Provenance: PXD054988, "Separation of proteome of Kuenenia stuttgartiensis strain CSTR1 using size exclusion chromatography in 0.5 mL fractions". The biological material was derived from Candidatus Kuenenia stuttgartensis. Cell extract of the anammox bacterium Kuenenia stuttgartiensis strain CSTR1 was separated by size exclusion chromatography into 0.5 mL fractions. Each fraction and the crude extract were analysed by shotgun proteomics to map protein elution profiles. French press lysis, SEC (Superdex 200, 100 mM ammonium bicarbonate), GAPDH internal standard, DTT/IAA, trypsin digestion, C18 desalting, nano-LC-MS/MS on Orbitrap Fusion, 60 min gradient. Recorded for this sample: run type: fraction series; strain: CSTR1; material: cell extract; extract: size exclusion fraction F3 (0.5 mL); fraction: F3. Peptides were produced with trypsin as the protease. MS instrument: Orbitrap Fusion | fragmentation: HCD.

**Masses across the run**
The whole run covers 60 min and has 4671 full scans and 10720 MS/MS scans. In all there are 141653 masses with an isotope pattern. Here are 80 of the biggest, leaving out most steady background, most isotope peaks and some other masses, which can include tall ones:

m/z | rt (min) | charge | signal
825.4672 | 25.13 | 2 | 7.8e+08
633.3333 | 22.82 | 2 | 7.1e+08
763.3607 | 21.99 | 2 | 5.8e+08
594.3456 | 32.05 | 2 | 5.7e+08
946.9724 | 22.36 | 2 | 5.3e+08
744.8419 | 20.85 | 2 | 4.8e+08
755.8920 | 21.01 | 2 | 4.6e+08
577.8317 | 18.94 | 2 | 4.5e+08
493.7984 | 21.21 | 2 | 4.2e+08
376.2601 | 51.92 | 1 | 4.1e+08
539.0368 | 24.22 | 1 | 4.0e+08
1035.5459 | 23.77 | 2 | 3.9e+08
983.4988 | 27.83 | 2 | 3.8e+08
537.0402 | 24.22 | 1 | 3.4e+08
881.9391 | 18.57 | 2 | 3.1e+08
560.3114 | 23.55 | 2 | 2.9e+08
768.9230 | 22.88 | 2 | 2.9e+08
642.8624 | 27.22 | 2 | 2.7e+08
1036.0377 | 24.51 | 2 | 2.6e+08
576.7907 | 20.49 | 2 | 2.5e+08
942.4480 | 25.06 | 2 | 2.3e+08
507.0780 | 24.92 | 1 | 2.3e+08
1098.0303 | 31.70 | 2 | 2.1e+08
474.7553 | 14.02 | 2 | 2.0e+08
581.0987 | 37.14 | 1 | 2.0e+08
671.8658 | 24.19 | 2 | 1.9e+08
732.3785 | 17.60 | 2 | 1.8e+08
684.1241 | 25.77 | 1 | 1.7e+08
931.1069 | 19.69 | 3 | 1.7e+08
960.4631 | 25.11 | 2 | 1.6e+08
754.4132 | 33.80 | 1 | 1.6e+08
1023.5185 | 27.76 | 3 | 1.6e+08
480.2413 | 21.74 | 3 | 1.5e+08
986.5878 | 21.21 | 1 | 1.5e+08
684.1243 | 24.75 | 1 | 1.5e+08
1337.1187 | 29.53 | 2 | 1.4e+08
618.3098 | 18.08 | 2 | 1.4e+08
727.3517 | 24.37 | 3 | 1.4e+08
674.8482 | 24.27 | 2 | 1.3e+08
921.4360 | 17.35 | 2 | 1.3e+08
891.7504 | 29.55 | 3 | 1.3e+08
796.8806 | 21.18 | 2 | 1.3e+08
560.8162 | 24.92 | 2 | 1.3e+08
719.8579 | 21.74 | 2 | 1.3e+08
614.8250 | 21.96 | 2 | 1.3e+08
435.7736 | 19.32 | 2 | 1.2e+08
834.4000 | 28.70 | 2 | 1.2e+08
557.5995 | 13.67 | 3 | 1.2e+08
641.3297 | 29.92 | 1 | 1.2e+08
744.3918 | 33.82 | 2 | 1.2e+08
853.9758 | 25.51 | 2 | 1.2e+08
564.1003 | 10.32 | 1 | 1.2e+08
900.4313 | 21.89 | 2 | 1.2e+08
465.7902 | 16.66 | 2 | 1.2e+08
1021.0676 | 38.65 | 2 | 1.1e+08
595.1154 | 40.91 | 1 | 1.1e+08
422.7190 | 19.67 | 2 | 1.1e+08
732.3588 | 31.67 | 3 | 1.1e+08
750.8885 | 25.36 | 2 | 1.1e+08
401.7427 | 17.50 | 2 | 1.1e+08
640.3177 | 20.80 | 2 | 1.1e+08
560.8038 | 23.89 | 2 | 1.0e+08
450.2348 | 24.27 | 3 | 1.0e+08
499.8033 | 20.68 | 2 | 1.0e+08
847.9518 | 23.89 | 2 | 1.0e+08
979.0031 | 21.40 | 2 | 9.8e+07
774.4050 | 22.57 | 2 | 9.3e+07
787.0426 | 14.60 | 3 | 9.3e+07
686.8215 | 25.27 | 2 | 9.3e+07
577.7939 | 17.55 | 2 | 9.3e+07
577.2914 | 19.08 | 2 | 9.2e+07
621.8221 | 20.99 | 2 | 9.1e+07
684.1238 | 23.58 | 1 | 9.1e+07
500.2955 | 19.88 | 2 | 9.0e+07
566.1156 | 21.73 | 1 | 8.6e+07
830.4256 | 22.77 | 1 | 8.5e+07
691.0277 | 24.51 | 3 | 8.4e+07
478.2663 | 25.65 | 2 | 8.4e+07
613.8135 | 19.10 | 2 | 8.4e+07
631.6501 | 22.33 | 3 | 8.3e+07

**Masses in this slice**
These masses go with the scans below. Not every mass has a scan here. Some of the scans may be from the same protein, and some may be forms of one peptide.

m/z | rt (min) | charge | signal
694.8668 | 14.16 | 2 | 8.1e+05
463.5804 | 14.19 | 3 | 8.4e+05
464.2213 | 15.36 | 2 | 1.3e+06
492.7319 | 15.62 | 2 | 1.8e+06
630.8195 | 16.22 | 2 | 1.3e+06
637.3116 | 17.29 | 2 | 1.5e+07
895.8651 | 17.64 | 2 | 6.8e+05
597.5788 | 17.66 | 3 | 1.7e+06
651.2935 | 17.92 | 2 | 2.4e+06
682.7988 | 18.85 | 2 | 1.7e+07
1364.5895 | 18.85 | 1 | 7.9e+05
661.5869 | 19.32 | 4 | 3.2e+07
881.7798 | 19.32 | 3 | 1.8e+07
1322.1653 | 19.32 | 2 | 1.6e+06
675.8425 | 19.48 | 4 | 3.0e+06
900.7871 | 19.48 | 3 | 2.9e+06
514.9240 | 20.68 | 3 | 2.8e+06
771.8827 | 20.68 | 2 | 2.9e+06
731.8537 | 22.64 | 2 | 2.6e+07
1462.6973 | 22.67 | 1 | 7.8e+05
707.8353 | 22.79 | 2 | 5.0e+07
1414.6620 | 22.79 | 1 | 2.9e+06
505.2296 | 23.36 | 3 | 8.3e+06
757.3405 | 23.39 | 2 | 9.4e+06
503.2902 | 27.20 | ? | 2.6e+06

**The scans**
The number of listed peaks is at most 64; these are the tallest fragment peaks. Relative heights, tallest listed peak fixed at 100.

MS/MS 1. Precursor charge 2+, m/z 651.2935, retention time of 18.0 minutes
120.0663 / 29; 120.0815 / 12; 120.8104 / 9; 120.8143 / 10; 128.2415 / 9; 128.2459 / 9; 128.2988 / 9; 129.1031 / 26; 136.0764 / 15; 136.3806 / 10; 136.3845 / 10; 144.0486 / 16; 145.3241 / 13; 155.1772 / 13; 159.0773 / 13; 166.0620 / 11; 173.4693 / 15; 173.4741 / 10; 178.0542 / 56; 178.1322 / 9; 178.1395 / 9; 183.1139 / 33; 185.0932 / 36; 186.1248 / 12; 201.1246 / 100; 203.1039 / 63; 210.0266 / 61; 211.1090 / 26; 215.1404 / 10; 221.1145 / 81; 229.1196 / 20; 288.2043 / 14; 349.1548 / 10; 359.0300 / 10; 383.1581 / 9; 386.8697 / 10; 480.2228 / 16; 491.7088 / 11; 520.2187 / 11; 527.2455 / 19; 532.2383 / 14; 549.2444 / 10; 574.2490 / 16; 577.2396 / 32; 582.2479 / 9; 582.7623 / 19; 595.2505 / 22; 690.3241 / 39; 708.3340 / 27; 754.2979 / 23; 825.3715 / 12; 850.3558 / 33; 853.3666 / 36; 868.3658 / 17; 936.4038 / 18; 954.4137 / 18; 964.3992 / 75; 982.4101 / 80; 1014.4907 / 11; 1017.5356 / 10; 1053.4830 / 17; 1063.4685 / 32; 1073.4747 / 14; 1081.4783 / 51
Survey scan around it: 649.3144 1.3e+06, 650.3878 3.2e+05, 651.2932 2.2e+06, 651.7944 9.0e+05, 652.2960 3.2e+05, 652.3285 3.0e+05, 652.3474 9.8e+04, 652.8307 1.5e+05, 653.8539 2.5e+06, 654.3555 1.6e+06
First choice: EVGDGHIC(cam)NVTT (99%)
From: Exported protein (KsCSTR_04920, Q1Q090, Kuenenia stuttgartiensis)
Assigned peaks: 201.1246 = a2, 221.1145 = y2, 982.4101 = b9, 964.3992 = b9-H2O, 203.1039 = y2-H2O, 1081.4783 = b10, 690.3241 = b7-H2O, 850.3558 = b8-H2O, 577.2396 = b6-H2O, 1063.4685 = b10-H2O, 120.0663 = y1, 708.3340 = b7, 211.1090 = b2-H2O, 595.2505 = b6, 229.1196 = b2, 582.7623 = b11-H2O^2, 954.4137 = a9, 1053.4830 = a10, 868.3658 = b8, 532.2383 = b10-H2O^2, 1073.4747 = y10, 491.7088 = b9^2, 383.1581 = b4-H2O

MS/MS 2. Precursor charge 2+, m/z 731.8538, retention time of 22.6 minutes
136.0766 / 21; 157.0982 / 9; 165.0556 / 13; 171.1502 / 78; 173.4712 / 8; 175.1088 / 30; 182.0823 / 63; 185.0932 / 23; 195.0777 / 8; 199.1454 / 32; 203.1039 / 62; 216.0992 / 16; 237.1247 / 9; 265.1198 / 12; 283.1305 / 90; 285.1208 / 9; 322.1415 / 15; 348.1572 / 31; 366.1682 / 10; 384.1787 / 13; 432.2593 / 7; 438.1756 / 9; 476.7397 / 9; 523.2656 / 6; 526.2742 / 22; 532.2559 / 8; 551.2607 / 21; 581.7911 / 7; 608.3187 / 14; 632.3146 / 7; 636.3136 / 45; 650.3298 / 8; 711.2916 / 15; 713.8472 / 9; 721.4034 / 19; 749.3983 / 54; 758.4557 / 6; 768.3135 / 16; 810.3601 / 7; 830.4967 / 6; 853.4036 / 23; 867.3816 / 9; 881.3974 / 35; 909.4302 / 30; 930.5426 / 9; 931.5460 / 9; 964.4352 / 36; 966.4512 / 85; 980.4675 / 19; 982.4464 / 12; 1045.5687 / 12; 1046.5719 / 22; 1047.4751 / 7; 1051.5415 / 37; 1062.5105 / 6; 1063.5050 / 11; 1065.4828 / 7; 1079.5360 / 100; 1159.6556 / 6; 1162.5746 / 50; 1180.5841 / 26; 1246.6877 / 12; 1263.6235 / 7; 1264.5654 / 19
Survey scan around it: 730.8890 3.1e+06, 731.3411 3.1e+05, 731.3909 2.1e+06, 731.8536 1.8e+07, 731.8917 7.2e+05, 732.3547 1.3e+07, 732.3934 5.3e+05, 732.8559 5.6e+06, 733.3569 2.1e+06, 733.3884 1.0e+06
First choice: VVGENHIC(cam)GITTY (99%)
From: Exported protein (KsCSTR_04920, Q1Q090, Kuenenia stuttgartiensis)
Assigned peaks: 1079.5360 = b10, 283.1305 = y2, 966.4512 = b9, 171.1502 = a2, 182.0823 = y1, 203.1039 = internal TT, 749.3983 = b7, 1162.5746 = b11-H2O, 636.3136 = b6, 1051.5415 = a10, 199.1454 = b2, 175.1088 = internal TT-CO, 909.4302 = b8, 1180.5841 = b11, 185.0932 = internal TT-H2O, 136.0766 = imm(Y), 1264.5654 = y11, 721.4034 = a7, 608.3187 = a6, 384.1787 = y3, 265.1198 = y2-H2O, 366.1682 = y3-H2O, 157.0982 = internal VG, 438.1756 = internal GENH, 632.3146 = b12-H2O^2, 581.7911 = b11-H2O^2, 1263.6235 = b12-H2O, 1062.5105 = b10-NH3

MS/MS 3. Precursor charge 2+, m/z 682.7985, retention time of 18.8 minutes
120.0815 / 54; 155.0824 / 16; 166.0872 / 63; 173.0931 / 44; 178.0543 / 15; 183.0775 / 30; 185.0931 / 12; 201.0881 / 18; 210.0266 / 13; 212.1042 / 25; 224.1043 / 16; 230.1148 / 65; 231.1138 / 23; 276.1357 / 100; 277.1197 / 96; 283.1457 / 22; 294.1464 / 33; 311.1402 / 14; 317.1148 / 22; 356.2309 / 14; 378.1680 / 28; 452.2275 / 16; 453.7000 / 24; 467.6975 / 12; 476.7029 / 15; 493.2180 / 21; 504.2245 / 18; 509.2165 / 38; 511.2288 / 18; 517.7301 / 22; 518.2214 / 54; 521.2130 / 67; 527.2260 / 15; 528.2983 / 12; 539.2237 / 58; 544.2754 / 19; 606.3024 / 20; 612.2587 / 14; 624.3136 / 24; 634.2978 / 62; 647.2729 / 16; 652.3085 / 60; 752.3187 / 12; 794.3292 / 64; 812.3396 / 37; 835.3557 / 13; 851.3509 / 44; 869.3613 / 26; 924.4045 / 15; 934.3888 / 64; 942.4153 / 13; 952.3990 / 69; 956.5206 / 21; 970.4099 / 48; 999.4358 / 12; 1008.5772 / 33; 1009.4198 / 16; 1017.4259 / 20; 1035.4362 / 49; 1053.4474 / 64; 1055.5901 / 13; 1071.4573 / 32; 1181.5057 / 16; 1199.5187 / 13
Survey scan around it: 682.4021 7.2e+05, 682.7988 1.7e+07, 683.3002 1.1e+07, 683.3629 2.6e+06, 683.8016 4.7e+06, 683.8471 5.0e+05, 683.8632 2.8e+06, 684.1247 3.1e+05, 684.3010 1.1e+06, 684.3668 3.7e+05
First choice: EAGSGHIC(cam)GTTQF (99%)
From: Exported protein (KsCSTR_04920, Q1Q090, Kuenenia stuttgartiensis)
Assigned peaks: 276.1357 = y2-H2O, 277.1197 = y2-NH3, 952.3990 = b10-H2O, 521.2130 = b6-H2O, 230.1148 = a3, 794.3292 = b8-H2O, 1053.4474 = b11-H2O, 166.0872 = y1, 634.2978 = b7-H2O, 652.3085 = b7, 539.2237 = b6, 120.0815 = imm(F), 970.4099 = b10, 851.3509 = b9-H2O, 173.0931 = a2, 812.3396 = b8, 294.1464 = y2, 1071.4573 = b11, 183.0775 = b2-H2O, 378.1680 = y3-NH3, 869.3613 = b9, 624.3136 = a7, 201.0881 = b2, 511.2288 = a6, 1181.5057 = b12-H2O, 476.7029 = b10-H2O^2, 527.2260 = b11-H2O^2, 1199.5187 = b12, 942.4153 = a10

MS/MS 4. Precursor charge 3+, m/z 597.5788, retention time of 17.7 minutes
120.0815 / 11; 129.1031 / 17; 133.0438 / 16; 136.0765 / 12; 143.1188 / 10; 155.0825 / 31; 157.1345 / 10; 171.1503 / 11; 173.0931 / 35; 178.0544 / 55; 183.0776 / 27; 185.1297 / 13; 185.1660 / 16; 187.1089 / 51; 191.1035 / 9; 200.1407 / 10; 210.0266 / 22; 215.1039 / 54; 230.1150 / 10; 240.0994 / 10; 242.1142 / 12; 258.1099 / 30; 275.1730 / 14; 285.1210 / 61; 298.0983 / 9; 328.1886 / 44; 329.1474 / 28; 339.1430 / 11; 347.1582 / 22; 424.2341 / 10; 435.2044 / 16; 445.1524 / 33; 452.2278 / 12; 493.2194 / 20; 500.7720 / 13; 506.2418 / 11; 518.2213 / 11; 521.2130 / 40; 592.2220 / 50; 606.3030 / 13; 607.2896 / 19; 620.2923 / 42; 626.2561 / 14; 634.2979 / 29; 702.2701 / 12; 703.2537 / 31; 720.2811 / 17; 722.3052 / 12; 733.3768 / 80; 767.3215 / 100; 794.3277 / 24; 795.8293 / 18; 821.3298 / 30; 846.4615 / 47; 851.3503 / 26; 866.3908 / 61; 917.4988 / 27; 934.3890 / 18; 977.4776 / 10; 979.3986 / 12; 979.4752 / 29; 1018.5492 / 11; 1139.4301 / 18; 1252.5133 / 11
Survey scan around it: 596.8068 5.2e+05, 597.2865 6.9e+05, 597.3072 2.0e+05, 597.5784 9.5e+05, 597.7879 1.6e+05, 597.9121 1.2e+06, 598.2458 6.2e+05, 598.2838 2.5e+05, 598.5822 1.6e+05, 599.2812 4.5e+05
First choice: EAGSGHIC(cam)GTTQFC(cam)HE (99%)
From: Exported protein (KsCSTR_04920, Q1Q090, Kuenenia stuttgartiensis)
Assigned peaks: 767.3215 = y13^2, 285.1210 = y2, 592.2220 = y4, 521.2130 = b6-H2O, 173.0931 = a2, 445.1524 = y3, 703.2537 = y5-NH3, 821.3298 = y6, 258.1099 = b3, 634.2979 = b7-H2O, 183.0776 = b2-H2O, 851.3503 = b9-H2O, 794.3277 = b8-H2O, 795.8293 = y14^2, 1139.4301 = y9, 720.2811 = y5, 133.0438 = imm(C(cam)), 979.3986 = y8, 702.2701 = y5-H2O, 339.1430 = internal GSGH, 120.0815 = imm(F), 1252.5133 = y10, 230.1150 = a3, 240.0994 = b3-H2O

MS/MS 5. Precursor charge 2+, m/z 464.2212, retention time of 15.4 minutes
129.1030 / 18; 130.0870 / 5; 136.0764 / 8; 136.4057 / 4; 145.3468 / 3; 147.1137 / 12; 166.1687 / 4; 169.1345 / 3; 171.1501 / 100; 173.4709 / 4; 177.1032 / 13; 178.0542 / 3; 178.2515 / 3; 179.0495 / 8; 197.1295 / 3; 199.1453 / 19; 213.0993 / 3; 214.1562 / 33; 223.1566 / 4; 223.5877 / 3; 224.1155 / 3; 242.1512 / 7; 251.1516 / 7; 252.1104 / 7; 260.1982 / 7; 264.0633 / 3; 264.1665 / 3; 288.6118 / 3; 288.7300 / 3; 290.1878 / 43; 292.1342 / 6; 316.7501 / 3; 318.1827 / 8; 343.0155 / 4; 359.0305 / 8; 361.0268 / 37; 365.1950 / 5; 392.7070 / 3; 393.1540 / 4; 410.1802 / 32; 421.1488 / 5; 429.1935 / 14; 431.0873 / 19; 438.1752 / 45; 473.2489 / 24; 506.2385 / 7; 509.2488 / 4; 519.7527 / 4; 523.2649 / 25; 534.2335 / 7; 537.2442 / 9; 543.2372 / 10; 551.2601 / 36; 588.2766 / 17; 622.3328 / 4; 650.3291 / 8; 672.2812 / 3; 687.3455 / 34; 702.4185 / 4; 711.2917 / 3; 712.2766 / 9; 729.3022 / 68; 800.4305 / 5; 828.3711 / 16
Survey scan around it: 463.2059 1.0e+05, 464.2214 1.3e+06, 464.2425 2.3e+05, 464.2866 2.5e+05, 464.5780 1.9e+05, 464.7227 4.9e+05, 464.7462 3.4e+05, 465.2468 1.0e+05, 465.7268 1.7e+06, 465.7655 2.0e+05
First choice: VVGENHIC(cam) (99%)
From: Exported protein (KsCSTR_04920, Q1Q090, Kuenenia stuttgartiensis)
Assigned peaks: 171.1501 = a2, 729.3022 = y6, 438.1752 = internal GENH, 199.1453 = b2, 828.3711 = y7, 429.1935 = y3, 543.2372 = y4, 712.2766 = y6-NH3, 179.0495 = y1, 292.1342 = y2, 365.1950 = internal NHI, 672.2812 = y5, 711.2917 = y6-H2O

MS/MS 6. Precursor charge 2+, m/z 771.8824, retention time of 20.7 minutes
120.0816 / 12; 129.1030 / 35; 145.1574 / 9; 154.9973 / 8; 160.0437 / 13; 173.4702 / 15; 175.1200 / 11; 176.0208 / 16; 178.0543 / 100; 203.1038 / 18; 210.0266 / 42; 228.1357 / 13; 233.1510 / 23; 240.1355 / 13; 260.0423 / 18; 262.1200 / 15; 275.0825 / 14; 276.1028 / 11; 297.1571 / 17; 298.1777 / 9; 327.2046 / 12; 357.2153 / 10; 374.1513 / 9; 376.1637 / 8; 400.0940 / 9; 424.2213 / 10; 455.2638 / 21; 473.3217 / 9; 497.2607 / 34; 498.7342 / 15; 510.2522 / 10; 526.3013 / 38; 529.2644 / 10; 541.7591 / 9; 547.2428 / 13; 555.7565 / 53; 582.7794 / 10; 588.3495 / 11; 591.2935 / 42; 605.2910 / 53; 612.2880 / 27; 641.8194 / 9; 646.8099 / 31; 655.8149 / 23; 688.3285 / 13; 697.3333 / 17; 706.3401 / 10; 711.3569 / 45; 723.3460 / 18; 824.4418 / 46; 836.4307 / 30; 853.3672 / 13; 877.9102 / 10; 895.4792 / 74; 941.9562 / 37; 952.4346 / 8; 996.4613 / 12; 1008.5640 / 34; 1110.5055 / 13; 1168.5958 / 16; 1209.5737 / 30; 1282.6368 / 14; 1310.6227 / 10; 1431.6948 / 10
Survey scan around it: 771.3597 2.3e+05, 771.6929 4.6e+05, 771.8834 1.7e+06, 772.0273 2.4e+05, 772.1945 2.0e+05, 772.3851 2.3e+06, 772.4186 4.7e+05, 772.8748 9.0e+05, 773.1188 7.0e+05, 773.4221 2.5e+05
First choice: KEVGDGHIC(cam)NVTTL (99%)
From: Exported protein (KsCSTR_04920, Q1Q090, Kuenenia stuttgartiensis)
Assigned peaks: 555.7565 = b10^2, 605.2910 = b11^2, 646.8099 = b12-H2O^2, 836.4307 = b8, 1209.5737 = b11, 233.1510 = y2, 655.8149 = b12^2, 723.3460 = b7, 697.3333 = b13-H2O^2, 498.7342 = b9^2, 240.1355 = b2-H2O, 547.2428 = b10-NH3^2, 1110.5055 = b10, 996.4613 = b9, 357.2153 = b3, 1310.6227 = b12, 529.2644 = b5, 706.3401 = b13^2, 374.1513 = internal C(cam)NV

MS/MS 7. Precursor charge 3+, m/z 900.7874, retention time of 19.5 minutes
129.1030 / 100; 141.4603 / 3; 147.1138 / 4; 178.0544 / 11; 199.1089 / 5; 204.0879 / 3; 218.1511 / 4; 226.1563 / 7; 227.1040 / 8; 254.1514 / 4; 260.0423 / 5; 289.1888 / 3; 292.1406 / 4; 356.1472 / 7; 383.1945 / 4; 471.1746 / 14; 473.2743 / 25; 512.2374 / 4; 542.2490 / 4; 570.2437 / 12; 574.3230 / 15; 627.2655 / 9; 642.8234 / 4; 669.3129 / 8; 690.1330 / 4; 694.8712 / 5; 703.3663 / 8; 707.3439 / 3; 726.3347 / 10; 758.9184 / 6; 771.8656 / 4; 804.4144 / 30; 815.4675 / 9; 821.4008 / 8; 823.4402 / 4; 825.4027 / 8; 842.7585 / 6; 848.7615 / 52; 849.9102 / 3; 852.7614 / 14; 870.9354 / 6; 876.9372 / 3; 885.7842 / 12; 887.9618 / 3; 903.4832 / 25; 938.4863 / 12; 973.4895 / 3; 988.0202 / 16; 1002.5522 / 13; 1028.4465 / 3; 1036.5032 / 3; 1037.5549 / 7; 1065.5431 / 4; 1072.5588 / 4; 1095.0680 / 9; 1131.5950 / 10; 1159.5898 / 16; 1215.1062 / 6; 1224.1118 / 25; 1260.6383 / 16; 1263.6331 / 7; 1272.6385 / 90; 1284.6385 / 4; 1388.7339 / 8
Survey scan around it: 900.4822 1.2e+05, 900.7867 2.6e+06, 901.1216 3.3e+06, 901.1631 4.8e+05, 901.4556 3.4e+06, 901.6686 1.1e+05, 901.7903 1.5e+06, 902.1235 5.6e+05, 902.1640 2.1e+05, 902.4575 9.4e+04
First choice: (cam)-VPEEDVVTEEKKEEVVTETPSAAK (80%)
From: Exported protein (KsCSTR_04920, Q1Q090, Kuenenia stuttgartiensis), if the peptide is right
Assigned peaks: 129.1030 = a1, 1272.6385 = y23^2, 848.7615 = y23^3, 804.4144 = y8, 473.2743 = y5, 1224.1118 = y22^2, 903.4832 = y9, 988.0202 = y18^2, 1260.6383 = y12, 1159.5898 = y21^2, 574.3230 = y6, 471.1746 = internal PEED, 1002.5522 = y10, 938.4863 = y17^2, 570.2437 = internal PEEDV, 1131.5950 = y11, 726.3347 = b6, 1095.0680 = y20^2, 627.2655 = b5, 1388.7339 = y13, 703.3663 = y7, 227.1040 = internal PE, 669.3129 = internal PEEDVV, 825.4027 = b7, 1263.6331 = y23-H2O^2, 356.1472 = internal PEE, 226.1563 = a2, 1037.5549 = y19^2, 1215.1062 = y22-H2O^2, 758.9184 = y14^2, 694.8712 = y13^2, 199.1089 = internal TP, 254.1514 = b2, 383.1945 = b3, 823.4402 = y15^2, 512.2374 = b4, 147.1138 = y1, 218.1511 = y2, 887.9618 = y16^2, 849.9102 = b14^2, 289.1888 = y3

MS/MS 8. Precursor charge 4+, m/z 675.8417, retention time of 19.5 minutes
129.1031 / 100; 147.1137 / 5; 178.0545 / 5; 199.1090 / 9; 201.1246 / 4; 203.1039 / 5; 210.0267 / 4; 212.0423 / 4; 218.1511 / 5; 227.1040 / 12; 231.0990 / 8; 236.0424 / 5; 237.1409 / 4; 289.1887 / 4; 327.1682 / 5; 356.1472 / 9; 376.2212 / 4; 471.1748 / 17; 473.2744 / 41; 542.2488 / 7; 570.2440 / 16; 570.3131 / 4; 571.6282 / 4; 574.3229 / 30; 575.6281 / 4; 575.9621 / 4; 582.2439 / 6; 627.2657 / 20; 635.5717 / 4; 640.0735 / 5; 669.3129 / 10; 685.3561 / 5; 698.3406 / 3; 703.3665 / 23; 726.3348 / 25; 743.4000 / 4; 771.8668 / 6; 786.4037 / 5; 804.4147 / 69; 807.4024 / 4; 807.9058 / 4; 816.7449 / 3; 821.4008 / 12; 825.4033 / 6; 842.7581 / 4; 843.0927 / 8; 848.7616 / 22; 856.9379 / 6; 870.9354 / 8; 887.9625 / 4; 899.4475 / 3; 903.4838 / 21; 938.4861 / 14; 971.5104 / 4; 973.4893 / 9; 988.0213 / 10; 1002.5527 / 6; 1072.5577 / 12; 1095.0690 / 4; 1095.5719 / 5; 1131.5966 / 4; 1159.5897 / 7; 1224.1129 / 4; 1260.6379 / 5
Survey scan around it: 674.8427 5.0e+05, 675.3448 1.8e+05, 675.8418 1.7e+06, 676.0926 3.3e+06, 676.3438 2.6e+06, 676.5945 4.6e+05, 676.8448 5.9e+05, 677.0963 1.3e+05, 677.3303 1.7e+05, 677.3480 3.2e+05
First choice: (cam)-VPEEDVVTEEKKEEVVTETPSAAK (85%)
From: Exported protein (KsCSTR_04920, Q1Q090, Kuenenia stuttgartiensis)
Assigned peaks: 129.1031 = a1, 804.4147 = y8, 473.2744 = y5, 574.3229 = y6, 726.3348 = b6, 703.3665 = y7, 848.7616 = y23^3, 903.4838 = y9, 627.2657 = b5, 471.1748 = internal PEED, 570.2440 = internal PEEDV, 938.4861 = y17^2, 227.1040 = internal PE, 669.3129 = internal PEEDVV, 988.0213 = y18^2, 356.1472 = internal PEE, 199.1090 = internal TP, 231.0990 = internal TE, 1159.5897 = y21^2, 825.4033 = b7, 1002.5527 = y10, 1095.5719 = y20^2 isotope, 685.3561 = y7-H2O, 786.4037 = y8-H2O, 203.1039 = internal TE-CO, 1260.6379 = y12, 327.1682 = internal PSAA, 147.1137 = y1, 218.1511 = y2, 201.1246 = y2-NH3, 1131.5966 = y11, 1224.1129 = y22^2, 237.1409 = y5^2, 887.9625 = y16^2, 289.1887 = y3, 376.2212 = y4, 1095.0690 = y20^2, 698.3406 = a6, 899.4475 = b15^2

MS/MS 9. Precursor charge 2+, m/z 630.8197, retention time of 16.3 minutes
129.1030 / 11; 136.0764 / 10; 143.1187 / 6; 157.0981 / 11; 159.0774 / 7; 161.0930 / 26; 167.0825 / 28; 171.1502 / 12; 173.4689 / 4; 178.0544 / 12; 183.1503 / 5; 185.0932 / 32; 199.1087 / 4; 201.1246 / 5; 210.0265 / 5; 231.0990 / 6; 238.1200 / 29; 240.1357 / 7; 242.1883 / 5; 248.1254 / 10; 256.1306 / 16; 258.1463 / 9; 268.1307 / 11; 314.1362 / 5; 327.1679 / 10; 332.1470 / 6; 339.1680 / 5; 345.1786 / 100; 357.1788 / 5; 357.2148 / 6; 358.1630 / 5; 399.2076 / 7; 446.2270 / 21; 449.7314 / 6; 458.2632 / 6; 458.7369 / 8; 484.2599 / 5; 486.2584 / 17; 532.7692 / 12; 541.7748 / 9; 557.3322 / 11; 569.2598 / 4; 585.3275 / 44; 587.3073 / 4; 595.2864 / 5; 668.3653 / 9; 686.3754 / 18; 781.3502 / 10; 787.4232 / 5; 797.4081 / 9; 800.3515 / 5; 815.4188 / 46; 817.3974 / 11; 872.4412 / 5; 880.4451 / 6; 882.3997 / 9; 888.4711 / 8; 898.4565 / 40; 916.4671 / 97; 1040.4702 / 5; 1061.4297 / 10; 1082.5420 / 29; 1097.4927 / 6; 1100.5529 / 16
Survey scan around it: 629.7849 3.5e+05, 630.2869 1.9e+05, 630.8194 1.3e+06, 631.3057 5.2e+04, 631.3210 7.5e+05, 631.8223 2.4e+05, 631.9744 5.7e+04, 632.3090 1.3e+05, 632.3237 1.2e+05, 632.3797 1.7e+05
First choice: KEEVVTETPSAA (99%)
From: Exported protein (KsCSTR_04920, Q1Q090, Kuenenia stuttgartiensis)
Assigned peaks: 345.1786 = y4, 916.4671 = b8, 815.4188 = b7, 585.3275 = b5, 898.4565 = b8-H2O, 185.0932 = internal PS, 238.1200 = internal PSA-H2O, 1082.5420 = b10-H2O, 167.0825 = internal PS-H2O, 161.0930 = y2, 446.2270 = y5, 686.3754 = b6, 486.2584 = b4, 256.1306 = internal PSA, 1100.5529 = b10, 557.3322 = a5, 157.0981 = internal PS-CO, 248.1254 = y3, 327.1679 = y4-H2O, 668.3653 = b6-H2O, 541.7748 = b10-H2O^2, 258.1463 = b2, 797.4081 = b7-H2O, 458.7369 = b8^2, 888.4711 = a8, 240.1357 = b2-H2O, 159.0774 = internal SA, 399.2076 = b7-H2O^2, 231.0990 = internal TE, 332.1470 = internal TET, 449.7314 = b8-H2O^2, 458.2632 = a4, 787.4232 = a7, 201.1246 = internal VT, 358.1630 = internal EEV, 357.1788 = internal TPSA, 314.1362 = internal TET-H2O, 199.1087 = internal TP

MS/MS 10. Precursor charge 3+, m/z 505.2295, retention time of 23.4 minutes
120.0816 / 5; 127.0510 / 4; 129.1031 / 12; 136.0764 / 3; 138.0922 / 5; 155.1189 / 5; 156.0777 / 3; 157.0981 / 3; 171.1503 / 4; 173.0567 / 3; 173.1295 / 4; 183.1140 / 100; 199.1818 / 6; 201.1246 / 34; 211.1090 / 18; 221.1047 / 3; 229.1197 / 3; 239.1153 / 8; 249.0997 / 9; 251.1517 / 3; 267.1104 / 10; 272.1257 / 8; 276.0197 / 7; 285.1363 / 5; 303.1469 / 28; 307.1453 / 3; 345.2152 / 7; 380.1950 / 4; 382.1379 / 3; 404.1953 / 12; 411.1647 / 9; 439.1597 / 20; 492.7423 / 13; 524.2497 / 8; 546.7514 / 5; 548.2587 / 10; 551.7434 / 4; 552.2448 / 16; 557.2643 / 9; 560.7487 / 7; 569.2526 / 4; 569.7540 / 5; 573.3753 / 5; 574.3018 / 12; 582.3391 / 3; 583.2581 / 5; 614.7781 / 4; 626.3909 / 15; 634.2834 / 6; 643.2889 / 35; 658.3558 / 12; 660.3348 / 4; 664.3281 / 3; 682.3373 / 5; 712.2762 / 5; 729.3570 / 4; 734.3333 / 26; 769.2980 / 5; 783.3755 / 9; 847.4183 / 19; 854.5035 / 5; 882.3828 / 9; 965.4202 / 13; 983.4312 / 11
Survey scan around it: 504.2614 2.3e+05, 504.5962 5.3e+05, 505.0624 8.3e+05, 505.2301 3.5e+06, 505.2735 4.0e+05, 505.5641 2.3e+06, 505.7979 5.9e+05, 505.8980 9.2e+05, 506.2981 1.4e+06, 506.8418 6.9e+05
First choice: EVGDEHIC(cam)GLTHF (99%)
From: Exported protein (KsCSTR_04920, Q1Q090, Kuenenia stuttgartiensis)
Assigned peaks: 643.2889 = y11^2, 201.1246 = a2, 303.1469 = y2, 734.3333 = y6, 439.1597 = internal GDEH, 847.4183 = y7, 211.1090 = b2-H2O, 492.7423 = y8^2, 574.3018 = y5, 404.1953 = y3, 548.2587 = y9-H2O^2, 557.2643 = y9^2, 272.1257 = internal VGD, 634.2834 = y11-H2O^2, 120.0816 = imm(F), 546.7514 = b10-H2O^2, 285.1363 = y2-H2O, 614.7781 = y10^2, 380.1950 = internal EHI, 382.1379 = internal DEH, 229.1197 = b2

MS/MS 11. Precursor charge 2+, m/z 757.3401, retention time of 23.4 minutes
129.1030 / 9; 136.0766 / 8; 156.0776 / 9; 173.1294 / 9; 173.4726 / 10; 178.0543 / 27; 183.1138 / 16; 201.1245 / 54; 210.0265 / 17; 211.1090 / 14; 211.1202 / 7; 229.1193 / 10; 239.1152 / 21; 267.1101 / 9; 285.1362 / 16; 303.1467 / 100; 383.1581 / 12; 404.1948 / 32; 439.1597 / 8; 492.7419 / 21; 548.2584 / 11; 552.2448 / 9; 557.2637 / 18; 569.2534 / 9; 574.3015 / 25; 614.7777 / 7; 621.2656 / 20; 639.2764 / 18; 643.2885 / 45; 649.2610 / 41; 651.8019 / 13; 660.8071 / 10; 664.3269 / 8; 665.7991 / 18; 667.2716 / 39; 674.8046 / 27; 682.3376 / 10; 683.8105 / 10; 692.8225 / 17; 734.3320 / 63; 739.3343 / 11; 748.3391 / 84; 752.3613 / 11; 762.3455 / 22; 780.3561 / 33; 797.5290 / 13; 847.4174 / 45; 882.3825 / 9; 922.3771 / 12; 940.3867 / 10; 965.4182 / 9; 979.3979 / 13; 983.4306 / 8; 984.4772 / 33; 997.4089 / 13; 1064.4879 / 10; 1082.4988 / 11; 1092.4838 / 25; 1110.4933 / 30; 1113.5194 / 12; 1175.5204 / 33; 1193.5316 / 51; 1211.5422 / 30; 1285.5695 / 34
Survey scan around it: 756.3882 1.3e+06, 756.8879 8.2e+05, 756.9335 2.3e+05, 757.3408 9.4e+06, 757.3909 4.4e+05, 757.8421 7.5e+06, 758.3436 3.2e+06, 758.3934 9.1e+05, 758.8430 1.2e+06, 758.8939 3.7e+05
Same neutral mass as scan 10, in a different charge state and at about the same time. Recurring here: that scan's y3, y5, y6, y7, y8^2, y9^2, y10^2 and y11^2.
First choice: EVGDEHIC(cam)GLTHF (99%)
From: Exported protein (KsCSTR_04920, Q1Q090, Kuenenia stuttgartiensis)
Assigned peaks: 303.1467 = y2, 748.3391 = precursor-H2O^2, 734.3320 = y6, 201.1245 = a2, 1193.5316 = b11-H2O, 643.2885 = y11^2, 847.4174 = y7, 649.2610 = b6-H2O, 667.2716 = b6, 1285.5695 = y11, 780.3561 = b7, 984.4772 = y8, 404.1948 = y3, 1211.5422 = b11, 1110.4933 = b10, 674.8046 = b12^2, 574.3015 = y5, 1092.4838 = b10-H2O, 762.3455 = b7-H2O, 239.1152 = internal TH, 492.7419 = y8^2, 665.7991 = b12-H2O^2, 557.2637 = y9^2, 639.2764 = a6, 692.8225 = y12^2, 285.1362 = y2-H2O, 211.1090 = b2-H2O, 979.3979 = b9-H2O, 997.4089 = b9, 922.3771 = b8-H2O, 1113.5194 = y9, 383.1581 = b4-H2O, 1082.4988 = a10, 752.3613 = a7, 548.2584 = y9-H2O^2, 940.3867 = b8, 683.8105 = y12-H2O^2, 229.1193 = b2, 267.1101 = internal EH, 439.1597 = internal GDEH, 211.1202 = internal TH-CO, 614.7777 = y10^2

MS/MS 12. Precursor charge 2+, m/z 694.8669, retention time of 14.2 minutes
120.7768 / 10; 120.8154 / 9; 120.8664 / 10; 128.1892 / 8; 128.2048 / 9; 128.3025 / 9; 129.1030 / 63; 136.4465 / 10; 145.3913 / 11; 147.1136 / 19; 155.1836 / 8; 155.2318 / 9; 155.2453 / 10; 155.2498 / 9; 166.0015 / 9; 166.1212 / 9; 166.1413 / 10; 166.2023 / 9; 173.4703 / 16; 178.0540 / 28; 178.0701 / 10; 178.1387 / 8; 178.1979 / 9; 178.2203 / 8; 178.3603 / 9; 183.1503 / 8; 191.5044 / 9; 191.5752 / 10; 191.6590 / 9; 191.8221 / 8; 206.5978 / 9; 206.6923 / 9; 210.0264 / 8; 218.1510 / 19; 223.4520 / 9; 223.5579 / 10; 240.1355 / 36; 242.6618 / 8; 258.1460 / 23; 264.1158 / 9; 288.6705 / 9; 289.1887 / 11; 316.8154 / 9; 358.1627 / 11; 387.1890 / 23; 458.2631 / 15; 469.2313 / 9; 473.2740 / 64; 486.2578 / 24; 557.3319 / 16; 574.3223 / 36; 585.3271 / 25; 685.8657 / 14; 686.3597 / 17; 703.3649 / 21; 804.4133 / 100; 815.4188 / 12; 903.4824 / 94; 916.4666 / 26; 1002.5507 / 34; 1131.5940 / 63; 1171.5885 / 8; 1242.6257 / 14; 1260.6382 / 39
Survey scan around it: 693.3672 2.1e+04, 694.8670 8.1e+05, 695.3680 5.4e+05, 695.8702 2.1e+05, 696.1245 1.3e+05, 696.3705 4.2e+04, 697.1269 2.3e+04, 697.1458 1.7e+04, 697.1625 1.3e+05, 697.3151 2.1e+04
Relative to scan 9, this peptide measures about 128.09 Da heavier. The peaks in common include scan 9's b2, b4, b5, b7 and b8. Shifted by that mass: scan 9's y2 to 289.1887 (y3 here), y4 to 473.2740 (y5 here), y5 to 574.3223 (y6 here).
First choice: KEEVVTETPSAAK (99%)
From: Exported protein (KsCSTR_04920, Q1Q090, Kuenenia stuttgartiensis)
Assigned peaks: 804.4133 = y8, 903.4824 = y9, 473.2740 = y5, 1131.5940 = y11, 129.1030 = y1-H2O, 1260.6382 = y12, 574.3223 = y6, 240.1355 = b2-H2O, 1002.5507 = y10, 916.4666 = b8, 585.3271 = b5, 486.2578 = b4, 387.1890 = b3, 258.1460 = b2, 703.3649 = y7, 147.1136 = y1, 218.1510 = y2, 557.3319 = a5, 458.2631 = a4, 685.8657 = precursor-H2O^2, 1242.6257 = b12, 815.4188 = b7, 289.1887 = y3, 358.1627 = internal EEV, 469.2313 = b4-NH3, 1171.5885 = b11

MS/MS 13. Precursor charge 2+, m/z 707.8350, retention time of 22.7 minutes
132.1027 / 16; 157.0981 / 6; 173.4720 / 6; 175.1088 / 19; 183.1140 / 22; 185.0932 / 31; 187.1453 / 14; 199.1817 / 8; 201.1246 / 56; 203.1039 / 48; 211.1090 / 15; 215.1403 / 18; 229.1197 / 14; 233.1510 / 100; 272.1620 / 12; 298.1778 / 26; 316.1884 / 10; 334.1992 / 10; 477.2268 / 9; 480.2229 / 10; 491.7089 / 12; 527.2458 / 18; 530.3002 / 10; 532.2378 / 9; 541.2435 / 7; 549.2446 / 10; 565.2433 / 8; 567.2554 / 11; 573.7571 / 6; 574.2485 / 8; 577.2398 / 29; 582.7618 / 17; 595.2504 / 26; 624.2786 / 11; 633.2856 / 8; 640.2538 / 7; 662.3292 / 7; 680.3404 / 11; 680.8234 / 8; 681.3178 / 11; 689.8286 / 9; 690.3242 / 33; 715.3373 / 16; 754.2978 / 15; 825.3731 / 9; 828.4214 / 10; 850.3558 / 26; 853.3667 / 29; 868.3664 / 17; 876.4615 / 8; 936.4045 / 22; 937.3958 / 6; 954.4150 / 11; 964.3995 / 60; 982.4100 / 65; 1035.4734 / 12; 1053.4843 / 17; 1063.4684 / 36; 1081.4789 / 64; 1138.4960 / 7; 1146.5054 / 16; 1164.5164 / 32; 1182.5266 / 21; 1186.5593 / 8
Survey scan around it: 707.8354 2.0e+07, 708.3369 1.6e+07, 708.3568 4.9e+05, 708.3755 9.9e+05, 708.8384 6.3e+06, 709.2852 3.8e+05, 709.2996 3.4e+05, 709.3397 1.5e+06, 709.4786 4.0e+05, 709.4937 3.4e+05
Compared with scan 1, this peptide measures about 113.08 Da heavier. Shared peaks include that scan's b2, b6, b8, b9, b9^2 and b10. Moved by the same mass: scan 1's y1 to 233.1510 (y2 here), y2 to 334.1992 (y3 here), y10 to 1186.5593 (y11 here).
First choice: EVGDGHIC(cam)NVTTL (99%)
From: Exported protein (KsCSTR_04920, Q1Q090, Kuenenia stuttgartiensis)
Assigned peaks: 233.1510 = y2, 982.4100 = b9, 1081.4789 = b10, 964.3995 = b9-H2O, 201.1246 = a2, 203.1039 = internal TT, 1063.4684 = b10-H2O, 690.3242 = b7-H2O, 1164.5164 = b11-H2O, 185.0932 = internal TT-H2O, 577.2398 = b6-H2O, 850.3558 = b8-H2O, 595.2504 = b6, 1182.5266 = b11, 175.1088 = internal TT-CO, 215.1403 = y2-H2O, 582.7618 = b11-H2O^2, 1053.4843 = a10, 868.3664 = b8, 132.1027 = y1, 211.1090 = b2-H2O, 229.1197 = b2, 491.7089 = b9^2, 954.4150 = a9, 567.2554 = a6, 334.1992 = y3, 316.1884 = y3-H2O, 532.2378 = b10-H2O^2, 1186.5593 = y11, 633.2856 = b12-H2O^2, 541.2435 = b10^2, 157.0981 = internal VG

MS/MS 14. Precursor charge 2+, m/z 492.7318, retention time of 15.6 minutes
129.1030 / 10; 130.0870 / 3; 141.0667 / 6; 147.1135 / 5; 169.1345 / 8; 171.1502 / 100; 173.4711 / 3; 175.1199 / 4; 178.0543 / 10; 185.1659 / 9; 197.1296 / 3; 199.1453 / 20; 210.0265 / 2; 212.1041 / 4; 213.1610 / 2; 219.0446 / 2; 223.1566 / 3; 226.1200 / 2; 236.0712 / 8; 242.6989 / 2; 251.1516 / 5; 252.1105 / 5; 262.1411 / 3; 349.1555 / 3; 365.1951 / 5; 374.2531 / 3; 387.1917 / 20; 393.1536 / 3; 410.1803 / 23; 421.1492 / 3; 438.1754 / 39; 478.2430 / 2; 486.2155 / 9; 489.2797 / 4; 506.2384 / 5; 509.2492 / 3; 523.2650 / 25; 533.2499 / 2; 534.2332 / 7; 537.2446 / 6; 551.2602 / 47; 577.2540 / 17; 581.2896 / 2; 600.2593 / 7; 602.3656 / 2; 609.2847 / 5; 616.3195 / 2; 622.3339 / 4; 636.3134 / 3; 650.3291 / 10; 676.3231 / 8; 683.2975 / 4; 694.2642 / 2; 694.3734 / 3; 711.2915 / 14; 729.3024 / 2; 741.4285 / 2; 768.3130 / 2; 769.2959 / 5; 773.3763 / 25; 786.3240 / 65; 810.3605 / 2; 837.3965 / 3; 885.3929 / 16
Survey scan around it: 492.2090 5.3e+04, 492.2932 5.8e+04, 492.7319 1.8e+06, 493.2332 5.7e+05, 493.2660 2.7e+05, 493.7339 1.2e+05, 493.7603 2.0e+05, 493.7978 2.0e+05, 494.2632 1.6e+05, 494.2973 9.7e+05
Compared with scan 5, this peptide measures about 57.02 Da heavier. Shared peaks include that scan's b2. Shifted by that mass: scan 5's y1 to 236.0712 (y2 here), y2 to 349.1555 (y3 here), y3 to 486.2155 (y4 here), y4 to 600.2593 (y5 here), y5 to 729.3024 (y6 here).
First choice: VVGENHIC(cam)G (99%)
From: Exported protein (KsCSTR_04920, Q1Q090, Kuenenia stuttgartiensis)
Assigned peaks: 171.1502 = a2, 786.3240 = y7, 438.1754 = internal GENH, 199.1453 = b2, 885.3929 = y8, 711.2915 = y6-H2O, 486.2155 = y4, 236.0712 = y2, 600.2593 = y5, 252.1105 = internal NH, 365.1951 = internal NHI, 769.2959 = y7-NH3, 251.1516 = internal HI, 636.3134 = b6, 349.1555 = y3, 223.1566 = internal HI-CO, 768.3130 = y7-H2O, 729.3024 = y6

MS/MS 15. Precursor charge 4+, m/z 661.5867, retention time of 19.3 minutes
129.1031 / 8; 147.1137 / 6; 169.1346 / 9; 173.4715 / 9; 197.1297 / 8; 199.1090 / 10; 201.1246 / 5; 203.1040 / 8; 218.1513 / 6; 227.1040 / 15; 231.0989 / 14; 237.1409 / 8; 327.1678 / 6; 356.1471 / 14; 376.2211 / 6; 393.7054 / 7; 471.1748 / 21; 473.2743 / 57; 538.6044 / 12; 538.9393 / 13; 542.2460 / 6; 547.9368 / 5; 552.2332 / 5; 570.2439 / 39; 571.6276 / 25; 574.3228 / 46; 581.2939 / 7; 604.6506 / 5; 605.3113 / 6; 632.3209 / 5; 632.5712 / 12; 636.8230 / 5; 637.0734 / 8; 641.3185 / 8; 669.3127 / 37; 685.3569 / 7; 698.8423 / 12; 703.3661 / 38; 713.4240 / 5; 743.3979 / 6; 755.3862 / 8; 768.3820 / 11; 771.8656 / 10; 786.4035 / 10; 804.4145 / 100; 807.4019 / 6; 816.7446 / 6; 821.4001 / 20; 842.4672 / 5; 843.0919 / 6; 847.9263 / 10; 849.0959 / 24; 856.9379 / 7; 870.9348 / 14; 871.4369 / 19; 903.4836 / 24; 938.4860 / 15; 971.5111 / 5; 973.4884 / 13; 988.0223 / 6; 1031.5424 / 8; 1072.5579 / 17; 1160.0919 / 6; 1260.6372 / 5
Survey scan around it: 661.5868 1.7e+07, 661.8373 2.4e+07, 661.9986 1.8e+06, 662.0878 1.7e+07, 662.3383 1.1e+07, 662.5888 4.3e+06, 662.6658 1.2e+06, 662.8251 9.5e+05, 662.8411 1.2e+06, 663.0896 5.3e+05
Against scan 8, the neutral mass is about 57.02 Da lighter. Shared peaks include that scan's y5^2, y6, y7, y8, y9, y12, y17^2 and y18^2. Shifted by that mass, divided by the ion's charge: that scan's b5 to 570.2439, b6 to 669.3127, b7 to 768.3820, b15^2 to 870.9348.
First choice: VPEEDVVTEEKKEEVVTETPSAAK (99%)
From: Exported protein (KsCSTR_04920, Q1Q090, Kuenenia stuttgartiensis)
Assigned peaks: 804.4145 = y8, 473.2743 = y5, 574.3228 = y6, 570.2439 = b5, 703.3661 = y7, 669.3127 = b6, 903.4836 = y9, 471.1748 = internal PEED, 821.4001 = b14^2, 871.4369 = b15^2 isotope, 227.1040 = internal PE, 938.4860 = y17^2, 870.9348 = b15^2, 231.0989 = internal TE, 356.1471 = internal PEE, 768.3820 = b7, 786.4035 = y8-H2O, 199.1090 = internal TP, 169.1346 = a2, 237.1409 = y5^2, 197.1297 = b2, 641.3185 = a6, 203.1040 = internal TE-CO, 637.0734 = y23^4 isotope, 129.1031 = y1-H2O, 393.7054 = y8-H2O^2, 685.3569 = y7-H2O, 988.0223 = y18^2, 376.2211 = y4, 218.1513 = y2, 542.2460 = a5, 327.1678 = internal PSAA, 147.1137 = y1, 636.8230 = y23^4, 547.9368 = b14^3, 201.1246 = y2-NH3, 1260.6372 = y12, 552.2332 = b5-H2O

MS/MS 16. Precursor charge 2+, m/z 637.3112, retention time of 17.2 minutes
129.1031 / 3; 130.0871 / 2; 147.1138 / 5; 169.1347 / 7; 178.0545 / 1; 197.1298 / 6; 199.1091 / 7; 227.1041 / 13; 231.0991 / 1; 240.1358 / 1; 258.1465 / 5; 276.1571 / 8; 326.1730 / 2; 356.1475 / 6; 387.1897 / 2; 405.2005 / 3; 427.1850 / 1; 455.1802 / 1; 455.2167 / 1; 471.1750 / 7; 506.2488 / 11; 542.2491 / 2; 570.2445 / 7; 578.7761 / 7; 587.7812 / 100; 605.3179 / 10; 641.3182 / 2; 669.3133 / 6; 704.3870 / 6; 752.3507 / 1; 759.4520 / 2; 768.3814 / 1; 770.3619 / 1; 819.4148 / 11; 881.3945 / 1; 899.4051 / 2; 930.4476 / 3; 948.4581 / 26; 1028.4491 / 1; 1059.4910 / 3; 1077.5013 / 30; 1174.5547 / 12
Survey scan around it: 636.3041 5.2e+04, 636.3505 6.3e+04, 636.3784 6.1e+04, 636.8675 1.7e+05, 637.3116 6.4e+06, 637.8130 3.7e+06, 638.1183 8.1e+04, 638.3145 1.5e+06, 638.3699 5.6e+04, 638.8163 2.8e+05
Relative to scan 15, this peptide measures about 1369.71 Da lighter. Recurring here: scan 15's b2, b5, b6, b7 and y1.
First choice: VPEEDVVTEEK (99%)
From: Exported protein (KsCSTR_04920, Q1Q090, Kuenenia stuttgartiensis)
Assigned peaks: 587.7812 = y10^2, 1077.5013 = y9, 948.4581 = y8, 227.1041 = internal PE, 1174.5547 = y10, 506.2488 = y4, 819.4148 = y7, 605.3179 = y5, 276.1571 = y2, 199.1091 = internal PE-CO, 570.2445 = b5, 169.1347 = a2, 471.1750 = internal PEED, 578.7761 = y10-H2O^2, 704.3870 = y6, 669.3133 = b6, 197.1298 = b2, 356.1475 = internal PEE, 258.1465 = y2-H2O, 147.1138 = y1, 1059.4910 = y9-H2O, 129.1031 = y1-H2O, 405.2005 = y3, 930.4476 = y8-H2O, 326.1730 = b3, 387.1897 = y3-H2O, 542.2491 = a5, 641.3182 = a6, 130.0871 = y1-NH3, 455.2167 = b4, 768.3814 = b7, 231.0991 = internal TE

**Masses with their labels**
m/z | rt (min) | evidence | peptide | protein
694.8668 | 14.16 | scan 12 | KEEVVTETPSAAK | Exported protein (Q1Q090)
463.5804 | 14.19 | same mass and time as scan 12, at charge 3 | KEEVVTETPSAAK | Exported protein (Q1Q090)
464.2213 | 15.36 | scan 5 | VVGENHIC(cam) | Exported protein (Q1Q090)
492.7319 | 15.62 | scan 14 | VVGENHIC(cam)G | Exported protein (Q1Q090)
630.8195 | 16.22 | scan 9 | KEEVVTETPSAA | Exported protein (Q1Q090)
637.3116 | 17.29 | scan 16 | VPEEDVVTEEK | Exported protein (Q1Q090)
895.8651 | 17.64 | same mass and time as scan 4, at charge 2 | EAGSGHIC(cam)GTTQFC(cam)HE | Exported protein (Q1Q090)
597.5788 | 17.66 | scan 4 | EAGSGHIC(cam)GTTQFC(cam)HE | Exported protein (Q1Q090)
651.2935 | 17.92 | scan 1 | EVGDGHIC(cam)NVTT | Exported protein (Q1Q090)
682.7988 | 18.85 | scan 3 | EAGSGHIC(cam)GTTQF | Exported protein (Q1Q090)
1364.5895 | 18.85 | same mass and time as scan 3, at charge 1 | EAGSGHIC(cam)GTTQF | Exported protein (Q1Q090)
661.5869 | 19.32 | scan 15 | VPEEDVVTEEKKEEVVTETPSAAK | Exported protein (Q1Q090)
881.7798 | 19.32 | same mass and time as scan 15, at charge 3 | VPEEDVVTEEKKEEVVTETPSAAK | Exported protein (Q1Q090)
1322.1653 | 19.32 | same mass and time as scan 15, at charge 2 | VPEEDVVTEEKKEEVVTETPSAAK | Exported protein (Q1Q090)
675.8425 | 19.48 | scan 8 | (cam)-VPEEDVVTEEKKEEVVTETPSAAK | Exported protein (Q1Q090)
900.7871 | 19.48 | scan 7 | (cam)-VPEEDVVTEEKKEEVVTETPSAAK (uncertain) | Exported protein (Q1Q090), if the peptide is right
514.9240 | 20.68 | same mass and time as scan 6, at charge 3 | KEVGDGHIC(cam)NVTTL | Exported protein (Q1Q090)
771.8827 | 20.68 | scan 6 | KEVGDGHIC(cam)NVTTL | Exported protein (Q1Q090)
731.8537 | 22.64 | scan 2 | VVGENHIC(cam)GITTY | Exported protein (Q1Q090)
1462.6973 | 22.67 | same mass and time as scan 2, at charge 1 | VVGENHIC(cam)GITTY | Exported protein (Q1Q090)
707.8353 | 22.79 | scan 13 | EVGDGHIC(cam)NVTTL | Exported protein (Q1Q090)
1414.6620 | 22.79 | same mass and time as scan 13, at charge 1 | EVGDGHIC(cam)NVTTL | Exported protein (Q1Q090)
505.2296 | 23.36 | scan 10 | EVGDEHIC(cam)GLTHF | Exported protein (Q1Q090)
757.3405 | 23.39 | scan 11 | EVGDEHIC(cam)GLTHF | Exported protein (Q1Q090)
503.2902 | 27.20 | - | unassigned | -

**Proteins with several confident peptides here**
- Scans 1, 2, 3, 4, 5, 6, 8, 9, 10, 11, 12, 13, 14, 15 and 16: 13 peptides of Exported protein (KsCSTR_04920, Q1Q090, Kuenenia stuttgartiensis). These scans cover residues 101-124, 141-153, 160-175, 197-210 and 236-248 of its 282 residues. Scan 7 may belong here too.